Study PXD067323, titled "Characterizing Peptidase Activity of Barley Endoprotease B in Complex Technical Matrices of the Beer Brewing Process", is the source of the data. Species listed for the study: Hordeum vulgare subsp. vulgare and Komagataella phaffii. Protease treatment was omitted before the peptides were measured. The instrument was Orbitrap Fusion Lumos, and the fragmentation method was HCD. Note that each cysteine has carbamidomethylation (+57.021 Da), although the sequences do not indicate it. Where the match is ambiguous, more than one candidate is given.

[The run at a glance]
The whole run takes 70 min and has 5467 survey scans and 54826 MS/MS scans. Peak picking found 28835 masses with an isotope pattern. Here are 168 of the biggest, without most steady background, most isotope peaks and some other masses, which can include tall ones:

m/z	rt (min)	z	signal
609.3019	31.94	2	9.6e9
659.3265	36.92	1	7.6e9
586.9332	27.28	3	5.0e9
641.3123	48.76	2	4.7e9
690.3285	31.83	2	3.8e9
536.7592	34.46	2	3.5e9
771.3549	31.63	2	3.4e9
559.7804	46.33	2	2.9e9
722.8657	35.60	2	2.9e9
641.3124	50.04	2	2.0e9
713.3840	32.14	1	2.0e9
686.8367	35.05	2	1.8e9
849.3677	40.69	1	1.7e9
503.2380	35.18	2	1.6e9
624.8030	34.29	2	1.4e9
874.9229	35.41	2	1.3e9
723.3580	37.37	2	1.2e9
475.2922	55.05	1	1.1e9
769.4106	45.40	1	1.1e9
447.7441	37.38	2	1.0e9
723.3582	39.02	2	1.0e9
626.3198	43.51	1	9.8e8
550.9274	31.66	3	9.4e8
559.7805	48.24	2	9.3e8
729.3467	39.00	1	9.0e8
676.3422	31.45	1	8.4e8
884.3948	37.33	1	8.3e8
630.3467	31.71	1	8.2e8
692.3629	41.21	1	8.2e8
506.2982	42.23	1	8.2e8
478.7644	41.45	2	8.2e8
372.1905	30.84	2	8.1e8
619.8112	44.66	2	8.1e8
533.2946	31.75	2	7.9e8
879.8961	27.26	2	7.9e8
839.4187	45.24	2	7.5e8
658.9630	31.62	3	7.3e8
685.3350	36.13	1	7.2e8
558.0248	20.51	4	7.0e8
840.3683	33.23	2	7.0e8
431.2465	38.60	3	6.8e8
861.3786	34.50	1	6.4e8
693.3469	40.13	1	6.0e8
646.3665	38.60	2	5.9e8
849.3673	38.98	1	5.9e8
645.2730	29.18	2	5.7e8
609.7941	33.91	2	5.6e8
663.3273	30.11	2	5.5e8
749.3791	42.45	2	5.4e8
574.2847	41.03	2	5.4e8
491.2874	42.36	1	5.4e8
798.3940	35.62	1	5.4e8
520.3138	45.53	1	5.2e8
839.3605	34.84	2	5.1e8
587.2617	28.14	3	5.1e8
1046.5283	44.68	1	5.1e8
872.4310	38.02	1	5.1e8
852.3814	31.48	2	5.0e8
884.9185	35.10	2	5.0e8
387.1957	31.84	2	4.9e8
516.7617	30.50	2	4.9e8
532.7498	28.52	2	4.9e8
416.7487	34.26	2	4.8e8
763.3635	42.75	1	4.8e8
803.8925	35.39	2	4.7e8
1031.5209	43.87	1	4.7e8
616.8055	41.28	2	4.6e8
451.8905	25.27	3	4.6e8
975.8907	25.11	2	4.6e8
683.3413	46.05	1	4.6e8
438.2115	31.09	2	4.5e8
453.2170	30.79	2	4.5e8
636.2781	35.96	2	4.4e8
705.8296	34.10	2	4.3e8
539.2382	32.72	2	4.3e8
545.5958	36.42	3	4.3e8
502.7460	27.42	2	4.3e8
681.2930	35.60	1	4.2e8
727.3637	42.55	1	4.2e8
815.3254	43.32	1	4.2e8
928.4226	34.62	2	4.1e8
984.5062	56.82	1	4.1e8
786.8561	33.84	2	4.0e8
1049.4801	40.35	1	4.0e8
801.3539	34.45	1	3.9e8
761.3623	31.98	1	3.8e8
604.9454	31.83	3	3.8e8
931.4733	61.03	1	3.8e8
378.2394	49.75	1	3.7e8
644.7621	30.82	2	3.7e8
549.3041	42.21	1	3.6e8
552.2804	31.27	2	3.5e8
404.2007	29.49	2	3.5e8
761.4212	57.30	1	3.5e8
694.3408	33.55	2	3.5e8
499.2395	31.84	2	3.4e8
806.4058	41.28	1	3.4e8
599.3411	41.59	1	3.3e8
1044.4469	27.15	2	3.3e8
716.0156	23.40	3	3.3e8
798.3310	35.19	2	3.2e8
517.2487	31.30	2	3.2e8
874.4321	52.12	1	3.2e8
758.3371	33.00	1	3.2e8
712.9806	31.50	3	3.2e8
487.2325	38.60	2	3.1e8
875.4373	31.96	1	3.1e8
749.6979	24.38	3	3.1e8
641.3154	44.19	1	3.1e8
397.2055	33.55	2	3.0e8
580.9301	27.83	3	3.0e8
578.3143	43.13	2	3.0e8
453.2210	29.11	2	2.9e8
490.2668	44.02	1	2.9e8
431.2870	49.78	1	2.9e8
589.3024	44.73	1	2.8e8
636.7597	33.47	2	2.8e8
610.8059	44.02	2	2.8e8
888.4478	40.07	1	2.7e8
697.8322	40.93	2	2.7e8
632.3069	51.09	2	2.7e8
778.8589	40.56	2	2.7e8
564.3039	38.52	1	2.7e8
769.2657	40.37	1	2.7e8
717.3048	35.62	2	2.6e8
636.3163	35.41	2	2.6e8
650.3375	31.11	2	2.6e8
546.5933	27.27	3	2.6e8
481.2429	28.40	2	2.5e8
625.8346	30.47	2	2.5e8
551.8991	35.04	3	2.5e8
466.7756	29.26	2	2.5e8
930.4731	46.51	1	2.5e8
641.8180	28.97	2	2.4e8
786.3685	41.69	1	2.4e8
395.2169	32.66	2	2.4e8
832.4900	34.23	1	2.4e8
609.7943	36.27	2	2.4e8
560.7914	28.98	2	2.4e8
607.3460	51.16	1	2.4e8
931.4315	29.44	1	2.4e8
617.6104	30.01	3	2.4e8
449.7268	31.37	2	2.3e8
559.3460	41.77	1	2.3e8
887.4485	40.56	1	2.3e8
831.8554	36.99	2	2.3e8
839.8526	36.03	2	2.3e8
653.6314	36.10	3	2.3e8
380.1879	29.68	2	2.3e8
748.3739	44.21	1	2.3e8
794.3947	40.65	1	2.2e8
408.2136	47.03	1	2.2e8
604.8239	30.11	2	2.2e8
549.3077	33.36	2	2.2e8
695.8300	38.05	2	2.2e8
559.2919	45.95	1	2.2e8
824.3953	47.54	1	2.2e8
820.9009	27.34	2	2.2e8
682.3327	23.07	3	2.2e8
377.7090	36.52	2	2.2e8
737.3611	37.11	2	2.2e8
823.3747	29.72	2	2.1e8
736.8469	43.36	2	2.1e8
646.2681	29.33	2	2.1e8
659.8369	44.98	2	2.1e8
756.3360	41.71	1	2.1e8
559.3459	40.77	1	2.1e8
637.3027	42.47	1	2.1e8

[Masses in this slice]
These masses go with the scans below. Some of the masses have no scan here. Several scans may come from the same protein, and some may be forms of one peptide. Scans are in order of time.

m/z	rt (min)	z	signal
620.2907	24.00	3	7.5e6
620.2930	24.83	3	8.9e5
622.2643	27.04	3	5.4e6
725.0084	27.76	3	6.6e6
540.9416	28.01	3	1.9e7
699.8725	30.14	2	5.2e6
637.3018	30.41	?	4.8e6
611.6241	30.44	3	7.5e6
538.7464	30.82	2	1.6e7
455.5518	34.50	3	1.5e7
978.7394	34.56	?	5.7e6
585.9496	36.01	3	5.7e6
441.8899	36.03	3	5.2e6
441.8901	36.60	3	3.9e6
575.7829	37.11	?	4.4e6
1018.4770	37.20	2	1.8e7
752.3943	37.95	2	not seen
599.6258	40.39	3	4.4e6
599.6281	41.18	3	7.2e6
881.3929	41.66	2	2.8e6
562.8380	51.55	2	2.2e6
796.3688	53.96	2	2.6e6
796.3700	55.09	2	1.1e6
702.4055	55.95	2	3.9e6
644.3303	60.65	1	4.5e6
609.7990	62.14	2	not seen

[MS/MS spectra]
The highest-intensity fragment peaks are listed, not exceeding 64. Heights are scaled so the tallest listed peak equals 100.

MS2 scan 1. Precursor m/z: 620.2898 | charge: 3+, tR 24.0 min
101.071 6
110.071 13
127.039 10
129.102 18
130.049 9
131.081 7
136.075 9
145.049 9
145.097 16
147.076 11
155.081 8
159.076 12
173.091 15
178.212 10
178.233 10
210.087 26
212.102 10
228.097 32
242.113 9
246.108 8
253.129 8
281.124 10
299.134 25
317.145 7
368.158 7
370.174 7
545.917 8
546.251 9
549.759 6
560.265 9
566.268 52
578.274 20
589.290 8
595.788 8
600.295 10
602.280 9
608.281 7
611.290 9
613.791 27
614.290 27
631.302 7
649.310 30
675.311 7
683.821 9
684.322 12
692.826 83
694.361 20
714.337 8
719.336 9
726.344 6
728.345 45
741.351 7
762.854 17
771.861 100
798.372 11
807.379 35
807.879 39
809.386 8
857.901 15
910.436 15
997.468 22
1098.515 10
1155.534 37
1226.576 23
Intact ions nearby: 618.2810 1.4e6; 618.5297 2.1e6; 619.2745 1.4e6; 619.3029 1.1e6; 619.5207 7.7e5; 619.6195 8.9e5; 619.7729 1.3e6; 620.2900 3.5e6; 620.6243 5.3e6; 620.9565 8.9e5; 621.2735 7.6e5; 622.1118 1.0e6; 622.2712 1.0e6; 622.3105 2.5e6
Assignments:
- 131.08: internal-AS-CO
- 136.08: immonium Y
- 145.10: internal-TA-CO
- 155.08: internal-TA-H2O
- 159.08: internal-AS
- 173.09: internal-TA
- 228.10: b3-H2O
- 246.11: b3
- 299.13: b4-H2O
- 317.15: b4
- 549.76: y9²⁺
- 566.27: y4
- 578.27: y10²⁺
- 613.79: y11²⁺
- 614.29: precursor-H2O³⁺
- 649.31: y12²⁺
- 683.82: y13-H2O²⁺
- 684.32: y13-H2O²⁺ 13C
- 692.83: y13²⁺
- 694.36: y5
- 719.34: y14-H2O²⁺
- 728.35: y14²⁺
- 762.85: y15-H2O²⁺
- 771.86: y15²⁺
- 798.37: y16-H2O²⁺
- 807.38: y16²⁺
- 807.88: y16²⁺ 13C
- 809.39: y6
- 857.90: y17²⁺
- 910.44: y7
- 997.47: y8
- 1098.52: y9
- 1155.53: y10
- 1226.58: y11
Best hit: GSTASASAAGTSTDKNRNY (firm, 99%)
Source protein: Predicted protein (LOC123446836, F2CZV2, Hordeum vulgare)

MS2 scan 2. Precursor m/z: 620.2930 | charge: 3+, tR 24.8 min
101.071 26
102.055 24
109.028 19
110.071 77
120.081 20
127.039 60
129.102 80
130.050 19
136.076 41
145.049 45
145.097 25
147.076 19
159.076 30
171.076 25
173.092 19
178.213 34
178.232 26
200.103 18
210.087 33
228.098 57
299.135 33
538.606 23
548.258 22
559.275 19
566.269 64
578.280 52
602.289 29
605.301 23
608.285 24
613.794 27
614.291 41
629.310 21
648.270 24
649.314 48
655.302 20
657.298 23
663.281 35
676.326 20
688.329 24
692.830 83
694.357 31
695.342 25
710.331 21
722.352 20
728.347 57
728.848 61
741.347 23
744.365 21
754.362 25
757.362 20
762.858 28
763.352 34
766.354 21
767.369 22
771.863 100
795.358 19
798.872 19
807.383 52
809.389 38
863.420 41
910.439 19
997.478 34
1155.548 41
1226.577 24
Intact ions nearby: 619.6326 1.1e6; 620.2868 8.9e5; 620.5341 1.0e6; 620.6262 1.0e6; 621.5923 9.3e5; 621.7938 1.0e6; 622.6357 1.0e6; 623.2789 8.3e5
Same precursor as scan 1. Recurring here: scan 1's y10²⁺, y11, y11²⁺, y12²⁺, y13²⁺, y14²⁺, y15²⁺ and y16²⁺.
Assignments:
- 136.08: immonium Y
- 145.10: internal-TA-CO
- 159.08: internal-AS
- 173.09: internal-TA
- 200.10: internal-AAG
- 228.10: b3-H2O
- 299.14: b4-H2O
- 548.26: y4-H2O
- 566.27: y4
- 578.28: y10²⁺
- 613.79: y11²⁺
- 614.29: precursor-H2O³⁺
- 649.31: y12²⁺
- 692.83: y13²⁺
- 694.36: y5
- 728.35: y14²⁺
- 728.85: y14²⁺ 13C
- 762.86: y15-H2O²⁺
- 763.35: y15-NH3²⁺
- 771.86: y15²⁺
- 798.87: y16-NH3²⁺
- 807.38: y16²⁺
- 809.39: y6
- 910.44: y7
- 997.48: y8
- 1155.55: y10
- 1226.58: y11
Best hit: GSTASASAAGTSTDKNRNY (firm, 99%)
Source protein: Predicted protein (LOC123446836, F2CZV2, Hordeum vulgare)

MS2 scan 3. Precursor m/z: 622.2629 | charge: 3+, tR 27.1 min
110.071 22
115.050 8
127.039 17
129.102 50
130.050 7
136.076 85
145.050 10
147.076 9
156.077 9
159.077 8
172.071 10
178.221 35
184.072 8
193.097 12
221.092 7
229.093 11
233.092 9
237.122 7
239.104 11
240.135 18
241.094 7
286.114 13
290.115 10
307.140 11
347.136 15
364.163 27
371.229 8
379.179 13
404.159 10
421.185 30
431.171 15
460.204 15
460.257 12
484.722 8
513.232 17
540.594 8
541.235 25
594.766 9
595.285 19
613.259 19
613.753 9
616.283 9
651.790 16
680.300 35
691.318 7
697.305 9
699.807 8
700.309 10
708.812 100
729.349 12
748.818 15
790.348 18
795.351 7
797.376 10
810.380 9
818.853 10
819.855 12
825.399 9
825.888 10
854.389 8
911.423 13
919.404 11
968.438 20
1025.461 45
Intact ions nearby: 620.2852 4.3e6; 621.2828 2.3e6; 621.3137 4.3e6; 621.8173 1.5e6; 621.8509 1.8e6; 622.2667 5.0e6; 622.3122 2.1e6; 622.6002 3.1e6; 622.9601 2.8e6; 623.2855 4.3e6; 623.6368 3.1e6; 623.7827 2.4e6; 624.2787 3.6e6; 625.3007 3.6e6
Assignments:
- 115.05: b2
- 129.10: y1-H2O
- 136.08: immonium Y
- 147.08: y2-NH3²⁺
- 172.07: b3
- 229.09: b4
- 431.17: b6-H2O
- 484.72: y10²⁺
- 513.23: y11²⁺
- 651.79: y14²⁺
- 680.30: y15²⁺
- 708.81: y16²⁺
- 797.38: y7
- 818.85: y18²⁺
- 854.39: y8
- 911.42: y9
- 968.44: y10
- 1025.46: y11
Best hit: GGGGYGGGGYGGGGGGGRGCYK (good, 90%)
Source protein: Predicted protein (F2DD34, Hordeum vulgare)

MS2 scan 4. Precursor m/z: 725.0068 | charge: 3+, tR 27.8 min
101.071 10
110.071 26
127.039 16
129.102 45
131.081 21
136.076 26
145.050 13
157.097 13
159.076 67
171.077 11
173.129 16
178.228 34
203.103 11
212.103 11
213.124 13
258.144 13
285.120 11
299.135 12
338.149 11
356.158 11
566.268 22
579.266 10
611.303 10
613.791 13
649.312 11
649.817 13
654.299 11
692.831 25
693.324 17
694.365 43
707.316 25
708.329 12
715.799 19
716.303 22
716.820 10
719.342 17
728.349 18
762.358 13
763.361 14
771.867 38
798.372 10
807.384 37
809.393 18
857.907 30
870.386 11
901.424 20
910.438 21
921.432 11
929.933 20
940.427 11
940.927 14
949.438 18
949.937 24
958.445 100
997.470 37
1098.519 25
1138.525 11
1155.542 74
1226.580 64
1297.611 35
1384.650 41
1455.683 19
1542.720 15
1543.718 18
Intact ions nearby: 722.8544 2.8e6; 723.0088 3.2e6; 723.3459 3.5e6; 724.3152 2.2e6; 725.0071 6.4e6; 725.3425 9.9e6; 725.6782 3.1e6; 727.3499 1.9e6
Compared with scan 2, the neutral mass is about 314.14 Da heavier. Shared peaks include scan 2's y10, y11, y11²⁺, y12²⁺, y13²⁺, y14²⁺, y15²⁺ and y16²⁺.
Assignments:
- 129.10: internal-GV-CO
- 131.08: a2
- 136.08: immonium Y
- 157.10: internal-GV
- 159.08: b2
- 258.14: b3
- 566.27: y4
- 613.79: y11²⁺
- 649.31: y12²⁺
- 649.82: y12²⁺ 13C
- 692.83: y13²⁺
- 694.37: y5
- 719.34: precursor-NH3³⁺
- 728.35: y14²⁺
- 763.36: y15-NH3²⁺
- 771.87: y15²⁺
- 798.37: y16-H2O²⁺
- 807.38: y16²⁺
- 809.39: y6
- 857.91: y17²⁺
- 901.42: y18²⁺
- 910.44: y7
- 921.43: y19-NH3²⁺
- 929.93: y19²⁺
- 949.44: y20-H2O²⁺
- 949.94: y20-NH3²⁺
- 958.45: y20²⁺
- 997.47: y8
- 1098.52: y9
- 1138.53: y10-NH3
- 1155.54: y10
- 1226.58: y11
- 1297.61: y12
- 1384.65: y13
- 1455.68: y14
- 1542.72: y15
- 1543.72: y15 13C
Best hit: TGVGGSTASASAAGTSTDKNRNY (firm, 99%)
Source protein: Predicted protein (LOC123446836, F2CZV2, Hordeum vulgare)

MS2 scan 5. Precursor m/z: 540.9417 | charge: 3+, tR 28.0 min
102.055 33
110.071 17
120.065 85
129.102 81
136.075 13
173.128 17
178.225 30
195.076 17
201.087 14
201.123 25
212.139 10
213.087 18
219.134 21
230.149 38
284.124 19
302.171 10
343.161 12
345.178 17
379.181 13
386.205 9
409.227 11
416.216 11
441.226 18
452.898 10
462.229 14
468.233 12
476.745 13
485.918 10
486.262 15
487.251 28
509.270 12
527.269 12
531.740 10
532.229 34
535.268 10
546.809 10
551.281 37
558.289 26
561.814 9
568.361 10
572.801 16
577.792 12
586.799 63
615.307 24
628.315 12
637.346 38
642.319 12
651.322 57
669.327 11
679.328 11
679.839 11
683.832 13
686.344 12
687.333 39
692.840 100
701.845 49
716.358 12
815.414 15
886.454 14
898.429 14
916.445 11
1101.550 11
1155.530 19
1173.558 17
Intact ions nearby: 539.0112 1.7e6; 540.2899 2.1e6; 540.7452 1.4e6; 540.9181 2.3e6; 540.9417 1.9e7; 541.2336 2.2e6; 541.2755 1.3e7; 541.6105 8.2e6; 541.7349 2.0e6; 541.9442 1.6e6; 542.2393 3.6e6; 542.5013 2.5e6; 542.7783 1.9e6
Assignments:
- 102.06: y1-H2O
- 120.07: y1
- 201.09: internal-AE
- 201.12: y2-H2O
- 212.14: b2-H2O
- 219.13: y2
- 230.15: b2
- 302.17: y3-H2O
- 343.16: internal-AAAE
- 345.18: b3
- 386.21: internal-KDAA
- 416.22: b4
- 487.25: b5
- 535.27: precursor-NH3³⁺
- 551.28: b12²⁺
- 558.29: b6
- 577.79: b13-H2O²⁺
- 586.80: b13²⁺
- 642.32: b14-H2O²⁺
- 651.32: b14²⁺
- 669.33: b7-H2O
- 687.33: b7
- 692.84: b15-H2O²⁺
- 701.85: b15²⁺
- 886.45: b9
- 1101.55: b12
Best hit: TKDAAAEKASGAAETVT (firm, 99%)
Source protein: Predicted protein (LOC123439795, F2E9C4, Hordeum vulgare)

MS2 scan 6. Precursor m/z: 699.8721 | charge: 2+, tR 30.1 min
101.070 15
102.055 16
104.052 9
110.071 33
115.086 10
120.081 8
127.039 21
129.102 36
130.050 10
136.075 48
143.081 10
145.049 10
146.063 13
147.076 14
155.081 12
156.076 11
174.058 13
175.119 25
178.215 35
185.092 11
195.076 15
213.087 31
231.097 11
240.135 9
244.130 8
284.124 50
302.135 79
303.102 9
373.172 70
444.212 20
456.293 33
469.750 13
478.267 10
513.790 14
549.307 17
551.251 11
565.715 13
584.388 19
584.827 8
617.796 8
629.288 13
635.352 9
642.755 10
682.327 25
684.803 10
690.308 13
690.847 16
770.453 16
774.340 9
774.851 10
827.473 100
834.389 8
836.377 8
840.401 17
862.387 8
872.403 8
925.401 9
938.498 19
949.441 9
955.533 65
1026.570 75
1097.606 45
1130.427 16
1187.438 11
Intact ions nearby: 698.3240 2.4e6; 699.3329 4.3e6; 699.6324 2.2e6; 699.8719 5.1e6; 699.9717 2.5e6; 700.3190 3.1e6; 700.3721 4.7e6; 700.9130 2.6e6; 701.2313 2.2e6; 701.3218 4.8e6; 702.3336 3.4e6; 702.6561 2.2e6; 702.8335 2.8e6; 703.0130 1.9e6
Assignments:
- 101.07: immonium Q
- 102.06: a1
- 115.09: internal-AA-CO
- 130.05: b1
- 143.08: internal-AA
- 175.12: y1
- 213.09: b2-H2O
- 231.10: b2
- 244.13: internal-TAA
- 284.12: b3-H2O
- 302.14: b3
- 373.17: b4
- 444.21: b5
- 456.29: y4
- 478.27: y9²⁺
- 513.79: y10²⁺
- 549.31: y11²⁺
- 584.39: y5
- 584.83: y12²⁺
- 629.29: b7
- 635.35: y13²⁺
- 770.45: y7
- 827.47: y8
- 938.50: y9-NH3
- 955.53: y9
- 1026.57: y10
- 1097.61: y11
Best hit: (+42.01)-STAAAQGGEKPALR (firm, 99%)
Source protein: Single-stranded DNA binding protein Ssb-like OB fold domain-containing protein (LOC123443298, A0A8I7B541, Hordeum vulgare)

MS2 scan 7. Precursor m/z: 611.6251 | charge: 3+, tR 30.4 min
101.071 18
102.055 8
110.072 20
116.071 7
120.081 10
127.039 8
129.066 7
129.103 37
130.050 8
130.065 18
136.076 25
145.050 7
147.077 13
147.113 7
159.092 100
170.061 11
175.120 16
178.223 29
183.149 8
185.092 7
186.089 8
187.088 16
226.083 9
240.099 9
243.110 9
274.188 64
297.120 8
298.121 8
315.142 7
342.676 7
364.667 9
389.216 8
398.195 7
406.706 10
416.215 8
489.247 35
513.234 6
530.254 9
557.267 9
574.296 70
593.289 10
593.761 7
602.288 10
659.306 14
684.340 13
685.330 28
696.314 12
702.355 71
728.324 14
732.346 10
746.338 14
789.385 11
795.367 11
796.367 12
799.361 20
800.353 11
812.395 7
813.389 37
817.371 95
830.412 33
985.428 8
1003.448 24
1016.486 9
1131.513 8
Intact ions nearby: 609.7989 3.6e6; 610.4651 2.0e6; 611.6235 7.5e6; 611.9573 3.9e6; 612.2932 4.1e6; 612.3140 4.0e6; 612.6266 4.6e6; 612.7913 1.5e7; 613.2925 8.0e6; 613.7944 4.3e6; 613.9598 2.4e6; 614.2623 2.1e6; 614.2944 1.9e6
Assignments:
- 101.07: immonium Q
- 102.06: immonium E
- 159.09: immonium W
- 175.12: y1
- 186.09: internal-QG
- 274.19: y2
- 342.68: y6-H2O²⁺
- 364.67: b7-H2O²⁺
- 389.22: y3
- 406.71: y7-H2O²⁺
- 416.22: b4
- 513.23: b5-NH3
- 530.25: b5
- 557.27: y5-NH3
- 574.30: y5
- 659.31: b6
- 684.34: y6-H2O
- 685.33: y6-NH3
- 702.36: y6
- 728.32: b7-H2O
- 746.34: b7
- 799.36: b8-H2O
- 800.35: b8-NH3
- 812.40: y7-H2O
- 813.39: y7-NH3
- 817.37: b8
- 830.41: y7
- 985.43: b9-H2O
- 1003.45: b9
- 1016.49: y8
- 1131.51: b10
Best hit: KGETNESAWQQGQDVR (firm, 99%)
Source protein: Predicted protein (LOC123439795, F2E9C4, Hordeum vulgare)

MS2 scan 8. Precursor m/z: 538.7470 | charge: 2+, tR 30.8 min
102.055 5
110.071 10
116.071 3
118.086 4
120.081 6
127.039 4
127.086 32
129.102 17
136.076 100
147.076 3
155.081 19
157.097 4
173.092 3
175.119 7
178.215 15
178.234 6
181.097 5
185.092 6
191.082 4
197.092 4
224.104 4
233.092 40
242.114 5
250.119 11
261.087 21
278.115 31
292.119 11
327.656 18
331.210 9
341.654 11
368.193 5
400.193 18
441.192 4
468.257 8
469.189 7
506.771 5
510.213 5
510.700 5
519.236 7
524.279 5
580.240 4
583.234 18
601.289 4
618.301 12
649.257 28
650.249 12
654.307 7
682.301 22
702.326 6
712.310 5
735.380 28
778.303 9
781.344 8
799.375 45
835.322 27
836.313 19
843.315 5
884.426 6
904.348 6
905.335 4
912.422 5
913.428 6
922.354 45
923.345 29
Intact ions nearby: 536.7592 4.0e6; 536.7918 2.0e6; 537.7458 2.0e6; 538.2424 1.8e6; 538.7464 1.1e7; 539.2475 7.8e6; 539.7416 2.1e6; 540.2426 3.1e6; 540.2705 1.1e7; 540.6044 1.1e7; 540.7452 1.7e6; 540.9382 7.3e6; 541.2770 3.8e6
Assignments:
- 110.07: immonium H
- 118.09: y1
- 136.08: immonium Y
- 250.12: a2
- 261.09: b2-NH3
- 278.12: b2
- 368.19: y7-CH4SO²⁺
- 400.19: y7²⁺
- 468.26: y4
- 469.19: internal-PSM(+15.99)H
- 583.23: internal-PSM(+15.99)HN
- 682.30: b6-CH4SO
- 702.33: y6
- 735.38: y7-CH4SO
- 799.38: y7
- 843.32: b7-NH3
- 913.43: y8
Best hit: YNPSM(+15.99)HNVV (good, 85%) or something unlisted (speculative, 15%)
Source protein: Plantacyanin (LOC123399107, A0A8I7BA72, Hordeum vulgare)

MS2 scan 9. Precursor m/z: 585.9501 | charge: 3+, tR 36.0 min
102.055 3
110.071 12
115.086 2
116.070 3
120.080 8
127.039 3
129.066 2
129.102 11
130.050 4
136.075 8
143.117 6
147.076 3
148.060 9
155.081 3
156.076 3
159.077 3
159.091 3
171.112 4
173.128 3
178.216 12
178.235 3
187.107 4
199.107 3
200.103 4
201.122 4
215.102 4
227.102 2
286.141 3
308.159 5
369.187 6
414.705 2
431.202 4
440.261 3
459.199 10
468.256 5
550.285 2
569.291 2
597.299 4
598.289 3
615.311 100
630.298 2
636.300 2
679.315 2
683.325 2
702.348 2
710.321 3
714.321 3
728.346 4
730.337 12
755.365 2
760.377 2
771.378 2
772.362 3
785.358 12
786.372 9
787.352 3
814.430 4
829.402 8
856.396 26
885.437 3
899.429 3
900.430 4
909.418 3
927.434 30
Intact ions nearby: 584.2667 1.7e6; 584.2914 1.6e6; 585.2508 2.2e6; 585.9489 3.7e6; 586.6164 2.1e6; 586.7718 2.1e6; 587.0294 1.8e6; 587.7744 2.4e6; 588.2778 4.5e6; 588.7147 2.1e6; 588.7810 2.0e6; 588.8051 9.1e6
Assignments:
- 102.06: immonium E
- 110.07: immonium H
- 129.07: internal-AG
- 130.05: y1-H2O
- 136.08: immonium Y
- 143.12: internal-AV-CO
- 148.06: y1
- 159.08: b2
- 171.11: internal-AV
- 187.11: internal-VD-CO
- 199.11: internal-PT
- 200.10: internal-AGA
- 215.10: internal-VD
- 286.14: internal-AVD
- 308.16: y5²⁺
- 369.19: internal-DPR
- 431.20: a4
- 459.20: b4
- 468.26: internal-VDPR
- 597.30: y5-H2O
- 598.29: y5-NH3
- 615.31: y5
- 710.32: b7-H2O
- 728.35: b7
- 730.34: y6
- 755.37: b15²⁺
- 785.36: b8
- 829.40: y7
- 856.40: b9
- 909.42: b10-H2O
- 927.43: b10
Best hit: ASYHPTAGAAVDPRDVE (firm, 99%)
Source protein: Predicted protein (LOC123395358, F2EKQ3, Hordeum vulgare)

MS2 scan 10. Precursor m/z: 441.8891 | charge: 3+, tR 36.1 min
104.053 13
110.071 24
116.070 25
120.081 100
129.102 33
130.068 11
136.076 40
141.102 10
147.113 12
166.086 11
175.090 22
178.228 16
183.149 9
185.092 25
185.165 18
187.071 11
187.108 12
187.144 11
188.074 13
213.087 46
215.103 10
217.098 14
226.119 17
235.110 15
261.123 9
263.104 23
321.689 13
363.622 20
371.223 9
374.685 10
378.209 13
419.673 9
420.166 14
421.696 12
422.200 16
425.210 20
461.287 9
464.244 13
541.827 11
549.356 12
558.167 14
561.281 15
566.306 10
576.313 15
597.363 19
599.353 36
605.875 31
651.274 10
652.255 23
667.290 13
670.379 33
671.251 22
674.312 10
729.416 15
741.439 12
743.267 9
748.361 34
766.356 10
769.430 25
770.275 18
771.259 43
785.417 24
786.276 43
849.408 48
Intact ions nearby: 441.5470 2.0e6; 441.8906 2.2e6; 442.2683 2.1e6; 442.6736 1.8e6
Assignments:
- 116.07: y2-NH3²⁺
- 120.08: immonium F
- 129.10: y1-H2O
- 147.11: y1
- 235.11: a2
- 263.10: b2
- 374.69: y7²⁺
- 425.21: y8²⁺
- 461.29: y4
- 576.31: b5
- 674.31: y6-NH3
- 748.36: b7
- 849.41: y8
Best hit: FDVITGDDGRTK (firm, 99%)
Source protein: Predicted protein (F2DD34, Hordeum vulgare)

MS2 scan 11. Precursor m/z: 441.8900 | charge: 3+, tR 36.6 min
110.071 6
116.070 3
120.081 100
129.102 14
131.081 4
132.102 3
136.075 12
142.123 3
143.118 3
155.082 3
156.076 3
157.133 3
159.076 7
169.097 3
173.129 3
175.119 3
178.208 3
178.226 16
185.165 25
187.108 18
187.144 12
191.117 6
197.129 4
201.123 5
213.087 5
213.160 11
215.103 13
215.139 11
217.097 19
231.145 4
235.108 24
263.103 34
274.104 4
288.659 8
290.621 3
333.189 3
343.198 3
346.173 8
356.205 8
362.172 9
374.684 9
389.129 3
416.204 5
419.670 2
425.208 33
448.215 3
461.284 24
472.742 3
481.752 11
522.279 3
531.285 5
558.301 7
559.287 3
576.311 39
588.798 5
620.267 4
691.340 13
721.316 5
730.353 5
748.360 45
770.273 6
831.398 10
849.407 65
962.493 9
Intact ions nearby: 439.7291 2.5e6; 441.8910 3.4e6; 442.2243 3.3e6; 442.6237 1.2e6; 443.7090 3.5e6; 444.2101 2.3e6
Same precursor as scan 10. The peaks in common include that scan's b2, b7, y4, y7²⁺, y8 and y8²⁺.
Assignments:
- 116.07: y2-NH3²⁺
- 120.08: immonium F
- 129.10: y1-H2O
- 131.08: internal-TG-CO
- 159.08: internal-TG
- 185.17: internal-VI-CO
- 187.11: internal-DV-CO
- 187.14: internal-IT-CO
- 197.13: internal-IT-H2O
- 213.16: internal-VI
- 215.10: internal-DV
- 215.14: internal-IT
- 231.15: y4²⁺
- 235.11: a2
- 263.10: b2
- 274.10: internal-TGD
- 288.66: y5²⁺
- 346.17: y6²⁺
- 362.17: b3
- 374.68: y7²⁺
- 389.13: internal-TGDD
- 416.20: y8-H2O²⁺
- 425.21: y8²⁺
- 461.28: y4
- 472.74: y9-H2O²⁺
- 481.75: y9²⁺
- 522.28: y10-H2O²⁺
- 531.29: y10²⁺
- 559.29: y5-NH3
- 588.80: y11²⁺
- 691.34: y6
- 748.36: b7
- 831.40: y8-H2O
- 849.41: y8
- 962.49: y9
Best hit: FDVITGDDGRTK (firm, 99%)
Source protein: Predicted protein (F2DD34, Hordeum vulgare)

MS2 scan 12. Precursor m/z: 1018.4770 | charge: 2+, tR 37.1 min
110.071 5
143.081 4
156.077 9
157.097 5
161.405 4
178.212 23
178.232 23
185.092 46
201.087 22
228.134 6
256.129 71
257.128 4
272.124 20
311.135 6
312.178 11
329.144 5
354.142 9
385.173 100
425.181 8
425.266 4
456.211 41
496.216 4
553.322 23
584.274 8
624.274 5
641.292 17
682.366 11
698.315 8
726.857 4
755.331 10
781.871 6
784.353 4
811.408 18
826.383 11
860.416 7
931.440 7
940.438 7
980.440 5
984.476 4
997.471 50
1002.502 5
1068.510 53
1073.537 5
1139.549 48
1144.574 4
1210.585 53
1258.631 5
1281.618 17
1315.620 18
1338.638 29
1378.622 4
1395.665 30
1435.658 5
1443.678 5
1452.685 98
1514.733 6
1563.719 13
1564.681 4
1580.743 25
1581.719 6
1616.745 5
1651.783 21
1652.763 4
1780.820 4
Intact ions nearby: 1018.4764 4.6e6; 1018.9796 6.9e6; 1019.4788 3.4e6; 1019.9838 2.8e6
Assignments:
- 110.07: immonium H
- 143.08: internal-AA
- 156.08: y1
- 157.10: a2
- 185.09: b2
- 201.09: internal-AE
- 228.13: a3
- 256.13: b3
- 272.12: internal-AAE
- 311.14: internal-EAQ-H2O
- 312.18: y2
- 329.14: internal-EAQ
- 385.17: b4
- 425.27: y3
- 456.21: b5
- 553.32: y5
- 584.27: b6
- 624.27: b7-NH3
- 641.29: b7
- 682.37: y6
- 698.32: b8
- 726.86: y16²⁺
- 755.33: b9
- 781.87: y17-H2O²⁺
- 811.41: y7
- 826.38: b10
- 940.44: y8
- 980.44: y9-NH3
- 997.47: y9
- 1068.51: y10
- 1139.55: y11
- 1210.59: y12
- 1281.62: y13
- 1338.64: y14
- 1378.62: y15-NH3
- 1395.67: y15
- 1435.66: y16-NH3
- 1452.69: y16
- 1563.72: y17-NH3
- 1580.74: y17
- 1651.78: y18
- 1780.82: y19
Best hit: (+42.01)-AAAEAQGGGAAAAGEEEGAIRH (firm, 99%)
Source protein: soluble epoxide hydrolase (A0A287SUL6, Hordeum vulgare)

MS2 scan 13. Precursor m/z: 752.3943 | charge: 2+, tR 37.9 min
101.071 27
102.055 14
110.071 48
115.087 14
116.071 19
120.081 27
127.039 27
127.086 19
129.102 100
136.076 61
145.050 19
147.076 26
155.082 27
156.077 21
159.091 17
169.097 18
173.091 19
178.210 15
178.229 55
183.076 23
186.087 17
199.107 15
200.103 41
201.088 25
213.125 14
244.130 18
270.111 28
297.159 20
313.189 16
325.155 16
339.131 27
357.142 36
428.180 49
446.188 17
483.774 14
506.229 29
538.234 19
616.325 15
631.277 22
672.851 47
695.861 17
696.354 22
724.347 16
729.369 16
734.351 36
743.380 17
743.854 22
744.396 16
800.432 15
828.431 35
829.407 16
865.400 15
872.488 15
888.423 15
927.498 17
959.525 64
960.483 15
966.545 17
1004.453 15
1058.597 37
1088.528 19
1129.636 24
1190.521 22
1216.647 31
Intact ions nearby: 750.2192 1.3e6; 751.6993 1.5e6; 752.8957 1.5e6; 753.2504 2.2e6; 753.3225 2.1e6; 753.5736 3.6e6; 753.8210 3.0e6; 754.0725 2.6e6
Assignments:
- 173.09: a2
- 183.08: b2-H2O
- 186.09: internal-AGG
- 201.09: b2
- 270.11: b3-H2O
- 357.14: b4-H2O
- 428.18: b5-H2O
- 446.19: b5
- 695.86: y15²⁺
- 743.38: precursor-H2O²⁺
- 744.40: y8
- 872.49: y9
- 959.53: y10
- 1058.60: y11
- 1088.53: b11
- 1129.64: y12
- 1216.65: y13
Best hit: (+42.01)-ASSSAVSKRGDAGGVL (firm, 99%)
Source protein: Predicted protein (LOC123409140, F2DN47, Hordeum vulgare)

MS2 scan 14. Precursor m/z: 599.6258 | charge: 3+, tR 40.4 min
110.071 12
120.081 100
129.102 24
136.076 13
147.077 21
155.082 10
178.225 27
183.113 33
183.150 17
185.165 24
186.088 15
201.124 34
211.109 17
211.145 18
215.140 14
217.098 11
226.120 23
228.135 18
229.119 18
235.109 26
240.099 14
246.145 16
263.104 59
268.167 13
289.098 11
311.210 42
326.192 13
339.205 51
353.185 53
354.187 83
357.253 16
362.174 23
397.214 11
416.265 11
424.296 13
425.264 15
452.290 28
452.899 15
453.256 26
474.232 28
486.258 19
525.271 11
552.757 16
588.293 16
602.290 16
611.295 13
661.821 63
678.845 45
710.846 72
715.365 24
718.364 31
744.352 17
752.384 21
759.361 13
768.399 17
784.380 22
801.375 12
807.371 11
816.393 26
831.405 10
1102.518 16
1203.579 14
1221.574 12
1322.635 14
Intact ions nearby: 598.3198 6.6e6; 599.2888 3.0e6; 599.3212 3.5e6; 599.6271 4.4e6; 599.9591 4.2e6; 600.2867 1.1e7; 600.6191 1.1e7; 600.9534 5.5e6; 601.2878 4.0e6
Against scan 11, this peptide measures about 473.21 Da heavier. Shared peaks include scan 11's b2 and b3. Shifted by that mass, divided by the ion's charge: that scan's y5²⁺ to 525.27 (y10²⁺ here), y7²⁺ to 611.30 (y12²⁺ here), y8 to 1322.64 (y13 here), y8²⁺ to 661.82 (y13²⁺ here), y9²⁺ to 718.36 (y14²⁺ here).
Assignments:
- 120.08: immonium F
- 201.12: y2-H2O
- 235.11: a2
- 263.10: b2
- 362.17: b3
- 525.27: y10²⁺
- 602.29: y12-H2O²⁺
- 611.30: y12²⁺
- 661.82: y13²⁺
- 718.36: y14²⁺
- 1203.58: y12-H2O
- 1221.57: y12
- 1322.64: y13
Best hit: FDVITGDDGRTKASDVT (good, 90%)
Source protein: Predicted protein (F2DD34, Hordeum vulgare)

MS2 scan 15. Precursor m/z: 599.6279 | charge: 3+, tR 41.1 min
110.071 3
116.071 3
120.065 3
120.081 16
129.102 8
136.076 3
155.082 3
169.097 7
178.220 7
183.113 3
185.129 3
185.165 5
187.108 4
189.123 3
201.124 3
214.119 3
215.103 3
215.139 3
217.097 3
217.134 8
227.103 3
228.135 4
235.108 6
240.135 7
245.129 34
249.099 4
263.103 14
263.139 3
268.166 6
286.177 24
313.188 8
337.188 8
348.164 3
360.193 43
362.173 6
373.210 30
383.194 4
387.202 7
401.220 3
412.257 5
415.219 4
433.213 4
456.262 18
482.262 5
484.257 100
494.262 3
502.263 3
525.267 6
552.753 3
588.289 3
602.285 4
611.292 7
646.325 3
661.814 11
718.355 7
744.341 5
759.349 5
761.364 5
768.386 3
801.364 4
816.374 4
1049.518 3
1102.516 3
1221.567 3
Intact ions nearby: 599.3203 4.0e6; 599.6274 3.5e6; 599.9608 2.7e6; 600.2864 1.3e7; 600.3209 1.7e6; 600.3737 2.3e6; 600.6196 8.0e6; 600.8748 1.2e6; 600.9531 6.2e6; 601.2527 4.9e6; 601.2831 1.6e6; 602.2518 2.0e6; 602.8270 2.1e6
Same precursor as scan 14. Recurring here: scan 14's b2, b3, y10²⁺, y12, y12²⁺, y13²⁺ and y14²⁺.
Assignments:
- 120.07: y1
- 120.08: immonium F
- 201.12: y2-H2O
- 235.11: a2
- 263.10: b2
- 362.17: b3
- 525.27: y10²⁺
- 602.29: y12-H2O²⁺
- 611.29: y12²⁺
- 661.81: y13²⁺
- 718.36: y14²⁺
- 1049.52: y10
- 1221.57: y12
Best hit: FDVITGDDGRTKASDVT (good, 90%)
Source protein: Predicted protein (F2DD34, Hordeum vulgare)

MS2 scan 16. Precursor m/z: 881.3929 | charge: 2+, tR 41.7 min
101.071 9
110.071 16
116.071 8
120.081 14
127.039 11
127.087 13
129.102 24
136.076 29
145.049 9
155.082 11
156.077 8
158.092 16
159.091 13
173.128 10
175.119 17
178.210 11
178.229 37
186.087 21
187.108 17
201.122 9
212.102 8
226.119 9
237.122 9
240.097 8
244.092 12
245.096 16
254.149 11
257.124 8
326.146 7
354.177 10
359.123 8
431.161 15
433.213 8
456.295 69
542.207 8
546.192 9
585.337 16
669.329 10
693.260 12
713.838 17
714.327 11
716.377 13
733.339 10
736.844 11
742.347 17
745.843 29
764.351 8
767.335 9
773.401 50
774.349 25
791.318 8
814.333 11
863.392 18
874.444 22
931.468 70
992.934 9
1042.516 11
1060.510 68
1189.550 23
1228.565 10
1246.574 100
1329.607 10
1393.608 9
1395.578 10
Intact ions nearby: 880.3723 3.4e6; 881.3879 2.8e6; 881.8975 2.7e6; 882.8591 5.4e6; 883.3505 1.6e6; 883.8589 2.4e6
Assignments:
- 127.09: internal-GP-CO
- 155.08: internal-GP
- 158.09: y1-NH3
- 175.12: y1
- 187.11: a2
- 245.10: internal-PM(+15.99)
- 254.15: internal-VGP
- 431.16: internal-PM(+15.99)GE
- 456.30: y4
- 585.34: y5
- 713.84: y14-CH4SO²⁺
- 716.38: y6
- 742.35: y15-CH4SO²⁺
- 745.84: y14²⁺
- 773.40: y7
- 774.35: y15²⁺
- 874.44: y8
- 931.47: y9
- 1060.51: y10
- 1189.55: y11
- 1228.57: y12-H2O
- 1246.57: y12
- 1329.61: y13-CH4SO
- 1393.61: y13
Best hit: DVGPM(+15.99)GEEGTGMEPALR (firm, 99%)
Source protein: Predicted protein (LOC123439795, F2E9C4, Hordeum vulgare)

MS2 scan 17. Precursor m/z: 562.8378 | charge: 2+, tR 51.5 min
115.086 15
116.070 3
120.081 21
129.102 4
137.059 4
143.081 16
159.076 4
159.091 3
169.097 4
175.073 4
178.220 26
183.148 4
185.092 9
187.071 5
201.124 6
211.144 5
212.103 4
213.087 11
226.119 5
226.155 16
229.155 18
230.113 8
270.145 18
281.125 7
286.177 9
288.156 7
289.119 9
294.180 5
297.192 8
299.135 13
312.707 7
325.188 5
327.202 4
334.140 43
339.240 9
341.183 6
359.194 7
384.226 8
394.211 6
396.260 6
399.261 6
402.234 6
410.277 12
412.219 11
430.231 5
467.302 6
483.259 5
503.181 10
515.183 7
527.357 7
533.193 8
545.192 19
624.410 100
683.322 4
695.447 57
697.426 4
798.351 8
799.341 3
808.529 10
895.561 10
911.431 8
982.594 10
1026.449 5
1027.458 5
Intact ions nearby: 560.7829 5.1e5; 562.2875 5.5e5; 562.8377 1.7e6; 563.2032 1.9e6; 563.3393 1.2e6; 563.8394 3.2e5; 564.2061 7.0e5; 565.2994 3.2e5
Assignments:
- 115.09: a2
- 143.08: b2
- 159.08: internal-AS
- 169.10: internal-AP
- 175.07: internal-SS
- 201.12: internal-SL
- 211.14: y2-H2O
- 212.10: b3-H2O
- 226.16: internal-PK
- 229.16: y2
- 230.11: b3
- 270.15: internal-SSL-H2O
- 286.18: y3
- 288.16: internal-SSL
- 297.19: internal-APK
- 299.14: b4-H2O
- 312.71: y6²⁺
- 339.24: internal-PKI
- 359.19: internal-ASSL
- 396.26: y8-NH3²⁺
- 399.26: y4
- 402.23: a5
- 410.28: internal-LAPK
- 412.22: b5-H2O
- 430.23: b5
- 483.26: b6-H2O
- 527.36: y5
- 624.41: y6
- 695.45: y7
- 808.53: y8
- 895.56: y9
- 982.59: y10
Best hit: AASSLAPKIGPL (firm, 99%)
Source protein: Predicted protein (LOC123427762, F2DEP3, Hordeum vulgare)

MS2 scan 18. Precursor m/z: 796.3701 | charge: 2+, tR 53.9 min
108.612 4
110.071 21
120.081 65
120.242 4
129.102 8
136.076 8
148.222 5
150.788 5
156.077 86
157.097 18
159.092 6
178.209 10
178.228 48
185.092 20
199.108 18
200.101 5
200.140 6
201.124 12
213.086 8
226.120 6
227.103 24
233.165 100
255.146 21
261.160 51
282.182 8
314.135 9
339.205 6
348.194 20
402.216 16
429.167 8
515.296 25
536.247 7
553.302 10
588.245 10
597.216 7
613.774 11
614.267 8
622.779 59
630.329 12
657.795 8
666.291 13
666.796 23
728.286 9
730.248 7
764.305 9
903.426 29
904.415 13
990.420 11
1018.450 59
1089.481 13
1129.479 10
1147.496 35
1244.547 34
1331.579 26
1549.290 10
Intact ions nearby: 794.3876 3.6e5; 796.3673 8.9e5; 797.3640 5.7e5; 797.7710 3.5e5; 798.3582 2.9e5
Assignments:
- 110.07: immonium H
- 120.08: immonium F
- 156.08: y1
- 157.10: internal-SP-CO
- 185.09: internal-SP
- 199.11: internal-PE-CO
- 201.12: internal-IS
- 227.10: internal-PE
- 233.17: a2
- 255.15: y2
- 261.16: b2
- 314.14: internal-SPE
- 348.19: b3
- 402.22: y3
- 515.30: y4
- 613.77: y11-H2O²⁺
- 622.78: y11²⁺
- 630.33: y5
- 666.29: y12²⁺
- 903.43: y8
- 1018.45: y9
- 1129.48: y10-H2O
- 1147.50: y10
- 1244.55: y11
- 1331.58: y12
Best hit: FISPEDGSEDLFVH (firm, 99%)
Source protein: Predicted protein (F2DD34, Hordeum vulgare)

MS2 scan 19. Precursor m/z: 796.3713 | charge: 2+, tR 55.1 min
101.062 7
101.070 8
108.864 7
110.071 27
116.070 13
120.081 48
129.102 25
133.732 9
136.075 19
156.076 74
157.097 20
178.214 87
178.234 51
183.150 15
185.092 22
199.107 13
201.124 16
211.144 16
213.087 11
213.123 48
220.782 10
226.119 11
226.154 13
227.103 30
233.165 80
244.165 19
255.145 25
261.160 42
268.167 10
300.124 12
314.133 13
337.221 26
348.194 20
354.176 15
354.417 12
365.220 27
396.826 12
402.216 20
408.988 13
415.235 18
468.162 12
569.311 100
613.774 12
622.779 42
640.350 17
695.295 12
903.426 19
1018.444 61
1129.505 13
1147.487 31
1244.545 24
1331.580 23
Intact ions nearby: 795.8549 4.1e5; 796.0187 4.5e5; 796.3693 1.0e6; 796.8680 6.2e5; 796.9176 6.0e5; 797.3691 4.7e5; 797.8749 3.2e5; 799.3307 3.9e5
Same precursor as scan 18. The peaks in common include that scan's y2, y3, y8, y9, y10, y11, y11²⁺ and y12.
Assignments:
- 110.07: immonium H
- 120.08: immonium F
- 156.08: y1
- 157.10: internal-SP-CO
- 185.09: internal-SP
- 199.11: internal-PE-CO
- 201.12: internal-IS
- 227.10: internal-PE
- 233.17: a2
- 255.15: y2
- 261.16: b2
- 348.19: b3
- 402.22: y3
- 613.77: y11-H2O²⁺
- 622.78: y11²⁺
- 903.43: y8
- 1018.44: y9
- 1147.49: y10
- 1244.55: y11
- 1331.58: y12
Best hit: FISPEDGSEDLFVH (firm, 99%)
Source protein: Predicted protein (F2DD34, Hordeum vulgare)

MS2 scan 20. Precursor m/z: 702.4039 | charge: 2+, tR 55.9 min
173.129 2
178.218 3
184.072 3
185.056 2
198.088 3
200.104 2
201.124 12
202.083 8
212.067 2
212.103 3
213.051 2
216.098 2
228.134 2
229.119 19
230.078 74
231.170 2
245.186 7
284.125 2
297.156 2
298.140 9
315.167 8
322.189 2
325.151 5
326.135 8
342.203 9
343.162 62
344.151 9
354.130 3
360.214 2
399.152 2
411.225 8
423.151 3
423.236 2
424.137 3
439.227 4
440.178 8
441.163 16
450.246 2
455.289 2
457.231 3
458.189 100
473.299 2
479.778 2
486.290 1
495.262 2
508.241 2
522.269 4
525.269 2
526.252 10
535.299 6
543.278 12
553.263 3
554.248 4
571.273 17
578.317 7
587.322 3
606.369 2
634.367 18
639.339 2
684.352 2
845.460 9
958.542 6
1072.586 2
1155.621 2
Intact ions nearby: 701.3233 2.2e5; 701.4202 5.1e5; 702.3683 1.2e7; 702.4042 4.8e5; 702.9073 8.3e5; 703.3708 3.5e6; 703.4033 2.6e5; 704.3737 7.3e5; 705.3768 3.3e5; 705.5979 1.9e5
Assignments:
- 231.17: y2
- 322.19: b3
- 423.24: b9²⁺
- 479.78: b10²⁺
- 535.30: b6
- 578.32: b12-H2O²⁺
- 587.32: b12²⁺
- 606.37: a7
- 634.37: b7
- 845.46: b9
- 958.54: b10
- 1072.59: b11
- 1155.62: b12-H2O
Best hit: IAHGGVVPNINTVL (good, 90%)
Source protein: Histone H2A (LOC123397487, A0A8I6XR12, Hordeum vulgare)

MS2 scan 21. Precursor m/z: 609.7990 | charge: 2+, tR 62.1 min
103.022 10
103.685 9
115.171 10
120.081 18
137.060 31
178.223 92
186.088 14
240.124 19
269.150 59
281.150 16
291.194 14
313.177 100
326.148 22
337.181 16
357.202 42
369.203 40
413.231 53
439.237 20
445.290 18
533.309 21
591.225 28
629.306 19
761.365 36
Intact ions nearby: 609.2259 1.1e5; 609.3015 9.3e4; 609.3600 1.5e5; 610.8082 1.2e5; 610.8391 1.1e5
Assignments: none made
Best hit: not identified

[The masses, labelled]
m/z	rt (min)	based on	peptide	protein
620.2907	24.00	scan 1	GSTASASAAGTSTDKNRNY	Predicted protein (F2CZV2)
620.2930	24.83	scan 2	GSTASASAAGTSTDKNRNY	Predicted protein (F2CZV2)
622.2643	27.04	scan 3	GGGGYGGGGYGGGGGGGRGCYK	Predicted protein (F2DD34)
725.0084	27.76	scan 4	TGVGGSTASASAAGTSTDKNRNY	Predicted protein (F2CZV2)
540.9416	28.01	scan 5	TKDAAAEKASGAAETVT	Predicted protein (F2E9C4)
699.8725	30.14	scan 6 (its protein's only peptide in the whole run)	(+42.01)-STAAAQGGEKPALR	Single-stranded DNA binding protein Ssb-like OB fold domain-containing protein (A0A8I7B541) (rests on one peptide)
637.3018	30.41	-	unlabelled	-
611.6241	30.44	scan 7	KGETNESAWQQGQDVR	Predicted protein (F2E9C4)
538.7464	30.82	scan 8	YNPSM(+15.99)HNVV	Plantacyanin (A0A8I7BA72)
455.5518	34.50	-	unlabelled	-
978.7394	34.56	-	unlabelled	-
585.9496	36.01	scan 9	ASYHPTAGAAVDPRDVE	Predicted protein (F2EKQ3)
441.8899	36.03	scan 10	FDVITGDDGRTK	Predicted protein (F2DD34)
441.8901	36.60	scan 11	FDVITGDDGRTK	Predicted protein (F2DD34)
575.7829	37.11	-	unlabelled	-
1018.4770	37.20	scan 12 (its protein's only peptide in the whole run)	(+42.01)-AAAEAQGGGAAAAGEEEGAIRH	soluble epoxide hydrolase (A0A287SUL6) (rests on one peptide)
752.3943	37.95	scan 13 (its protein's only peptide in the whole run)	(+42.01)-ASSSAVSKRGDAGGVL	Predicted protein (F2DN47) (rests on one peptide)
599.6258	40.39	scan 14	FDVITGDDGRTKASDVT	Predicted protein (F2DD34)
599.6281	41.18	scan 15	FDVITGDDGRTKASDVT	Predicted protein (F2DD34)
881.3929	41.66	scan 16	DVGPM(+15.99)GEEGTGMEPALR	Predicted protein (F2E9C4)
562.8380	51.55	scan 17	AASSLAPKIGPL	Predicted protein (F2DEP3)
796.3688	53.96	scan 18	FISPEDGSEDLFVH	Predicted protein (F2DD34)
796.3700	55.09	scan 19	FISPEDGSEDLFVH	Predicted protein (F2DD34)
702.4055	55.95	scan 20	IAHGGVVPNINTVL	Histone H2A (A0A8I6XR12)
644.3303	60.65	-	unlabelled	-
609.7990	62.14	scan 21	unlabelled	-

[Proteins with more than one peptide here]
- Scans 1, 2 and 4: 2 peptides of Predicted protein (LOC123446836, F2CZV2, Hordeum vulgare). These scans cover residues 82-104 of its 133 residues.
- Scans 3, 10, 11, 14, 15, 18 and 19: 4 peptides of Predicted protein (F2DD34, Hordeum vulgare). These scans cover residues 20-33, 53-69 and 118-139 of its 231 residues.
- Scans 5, 7 and 16: 3 peptides of Predicted protein (LOC123439795, F2E9C4, Hordeum vulgare). These scans cover residues 192-208, 248-263 and 398-414 of its 419 residues.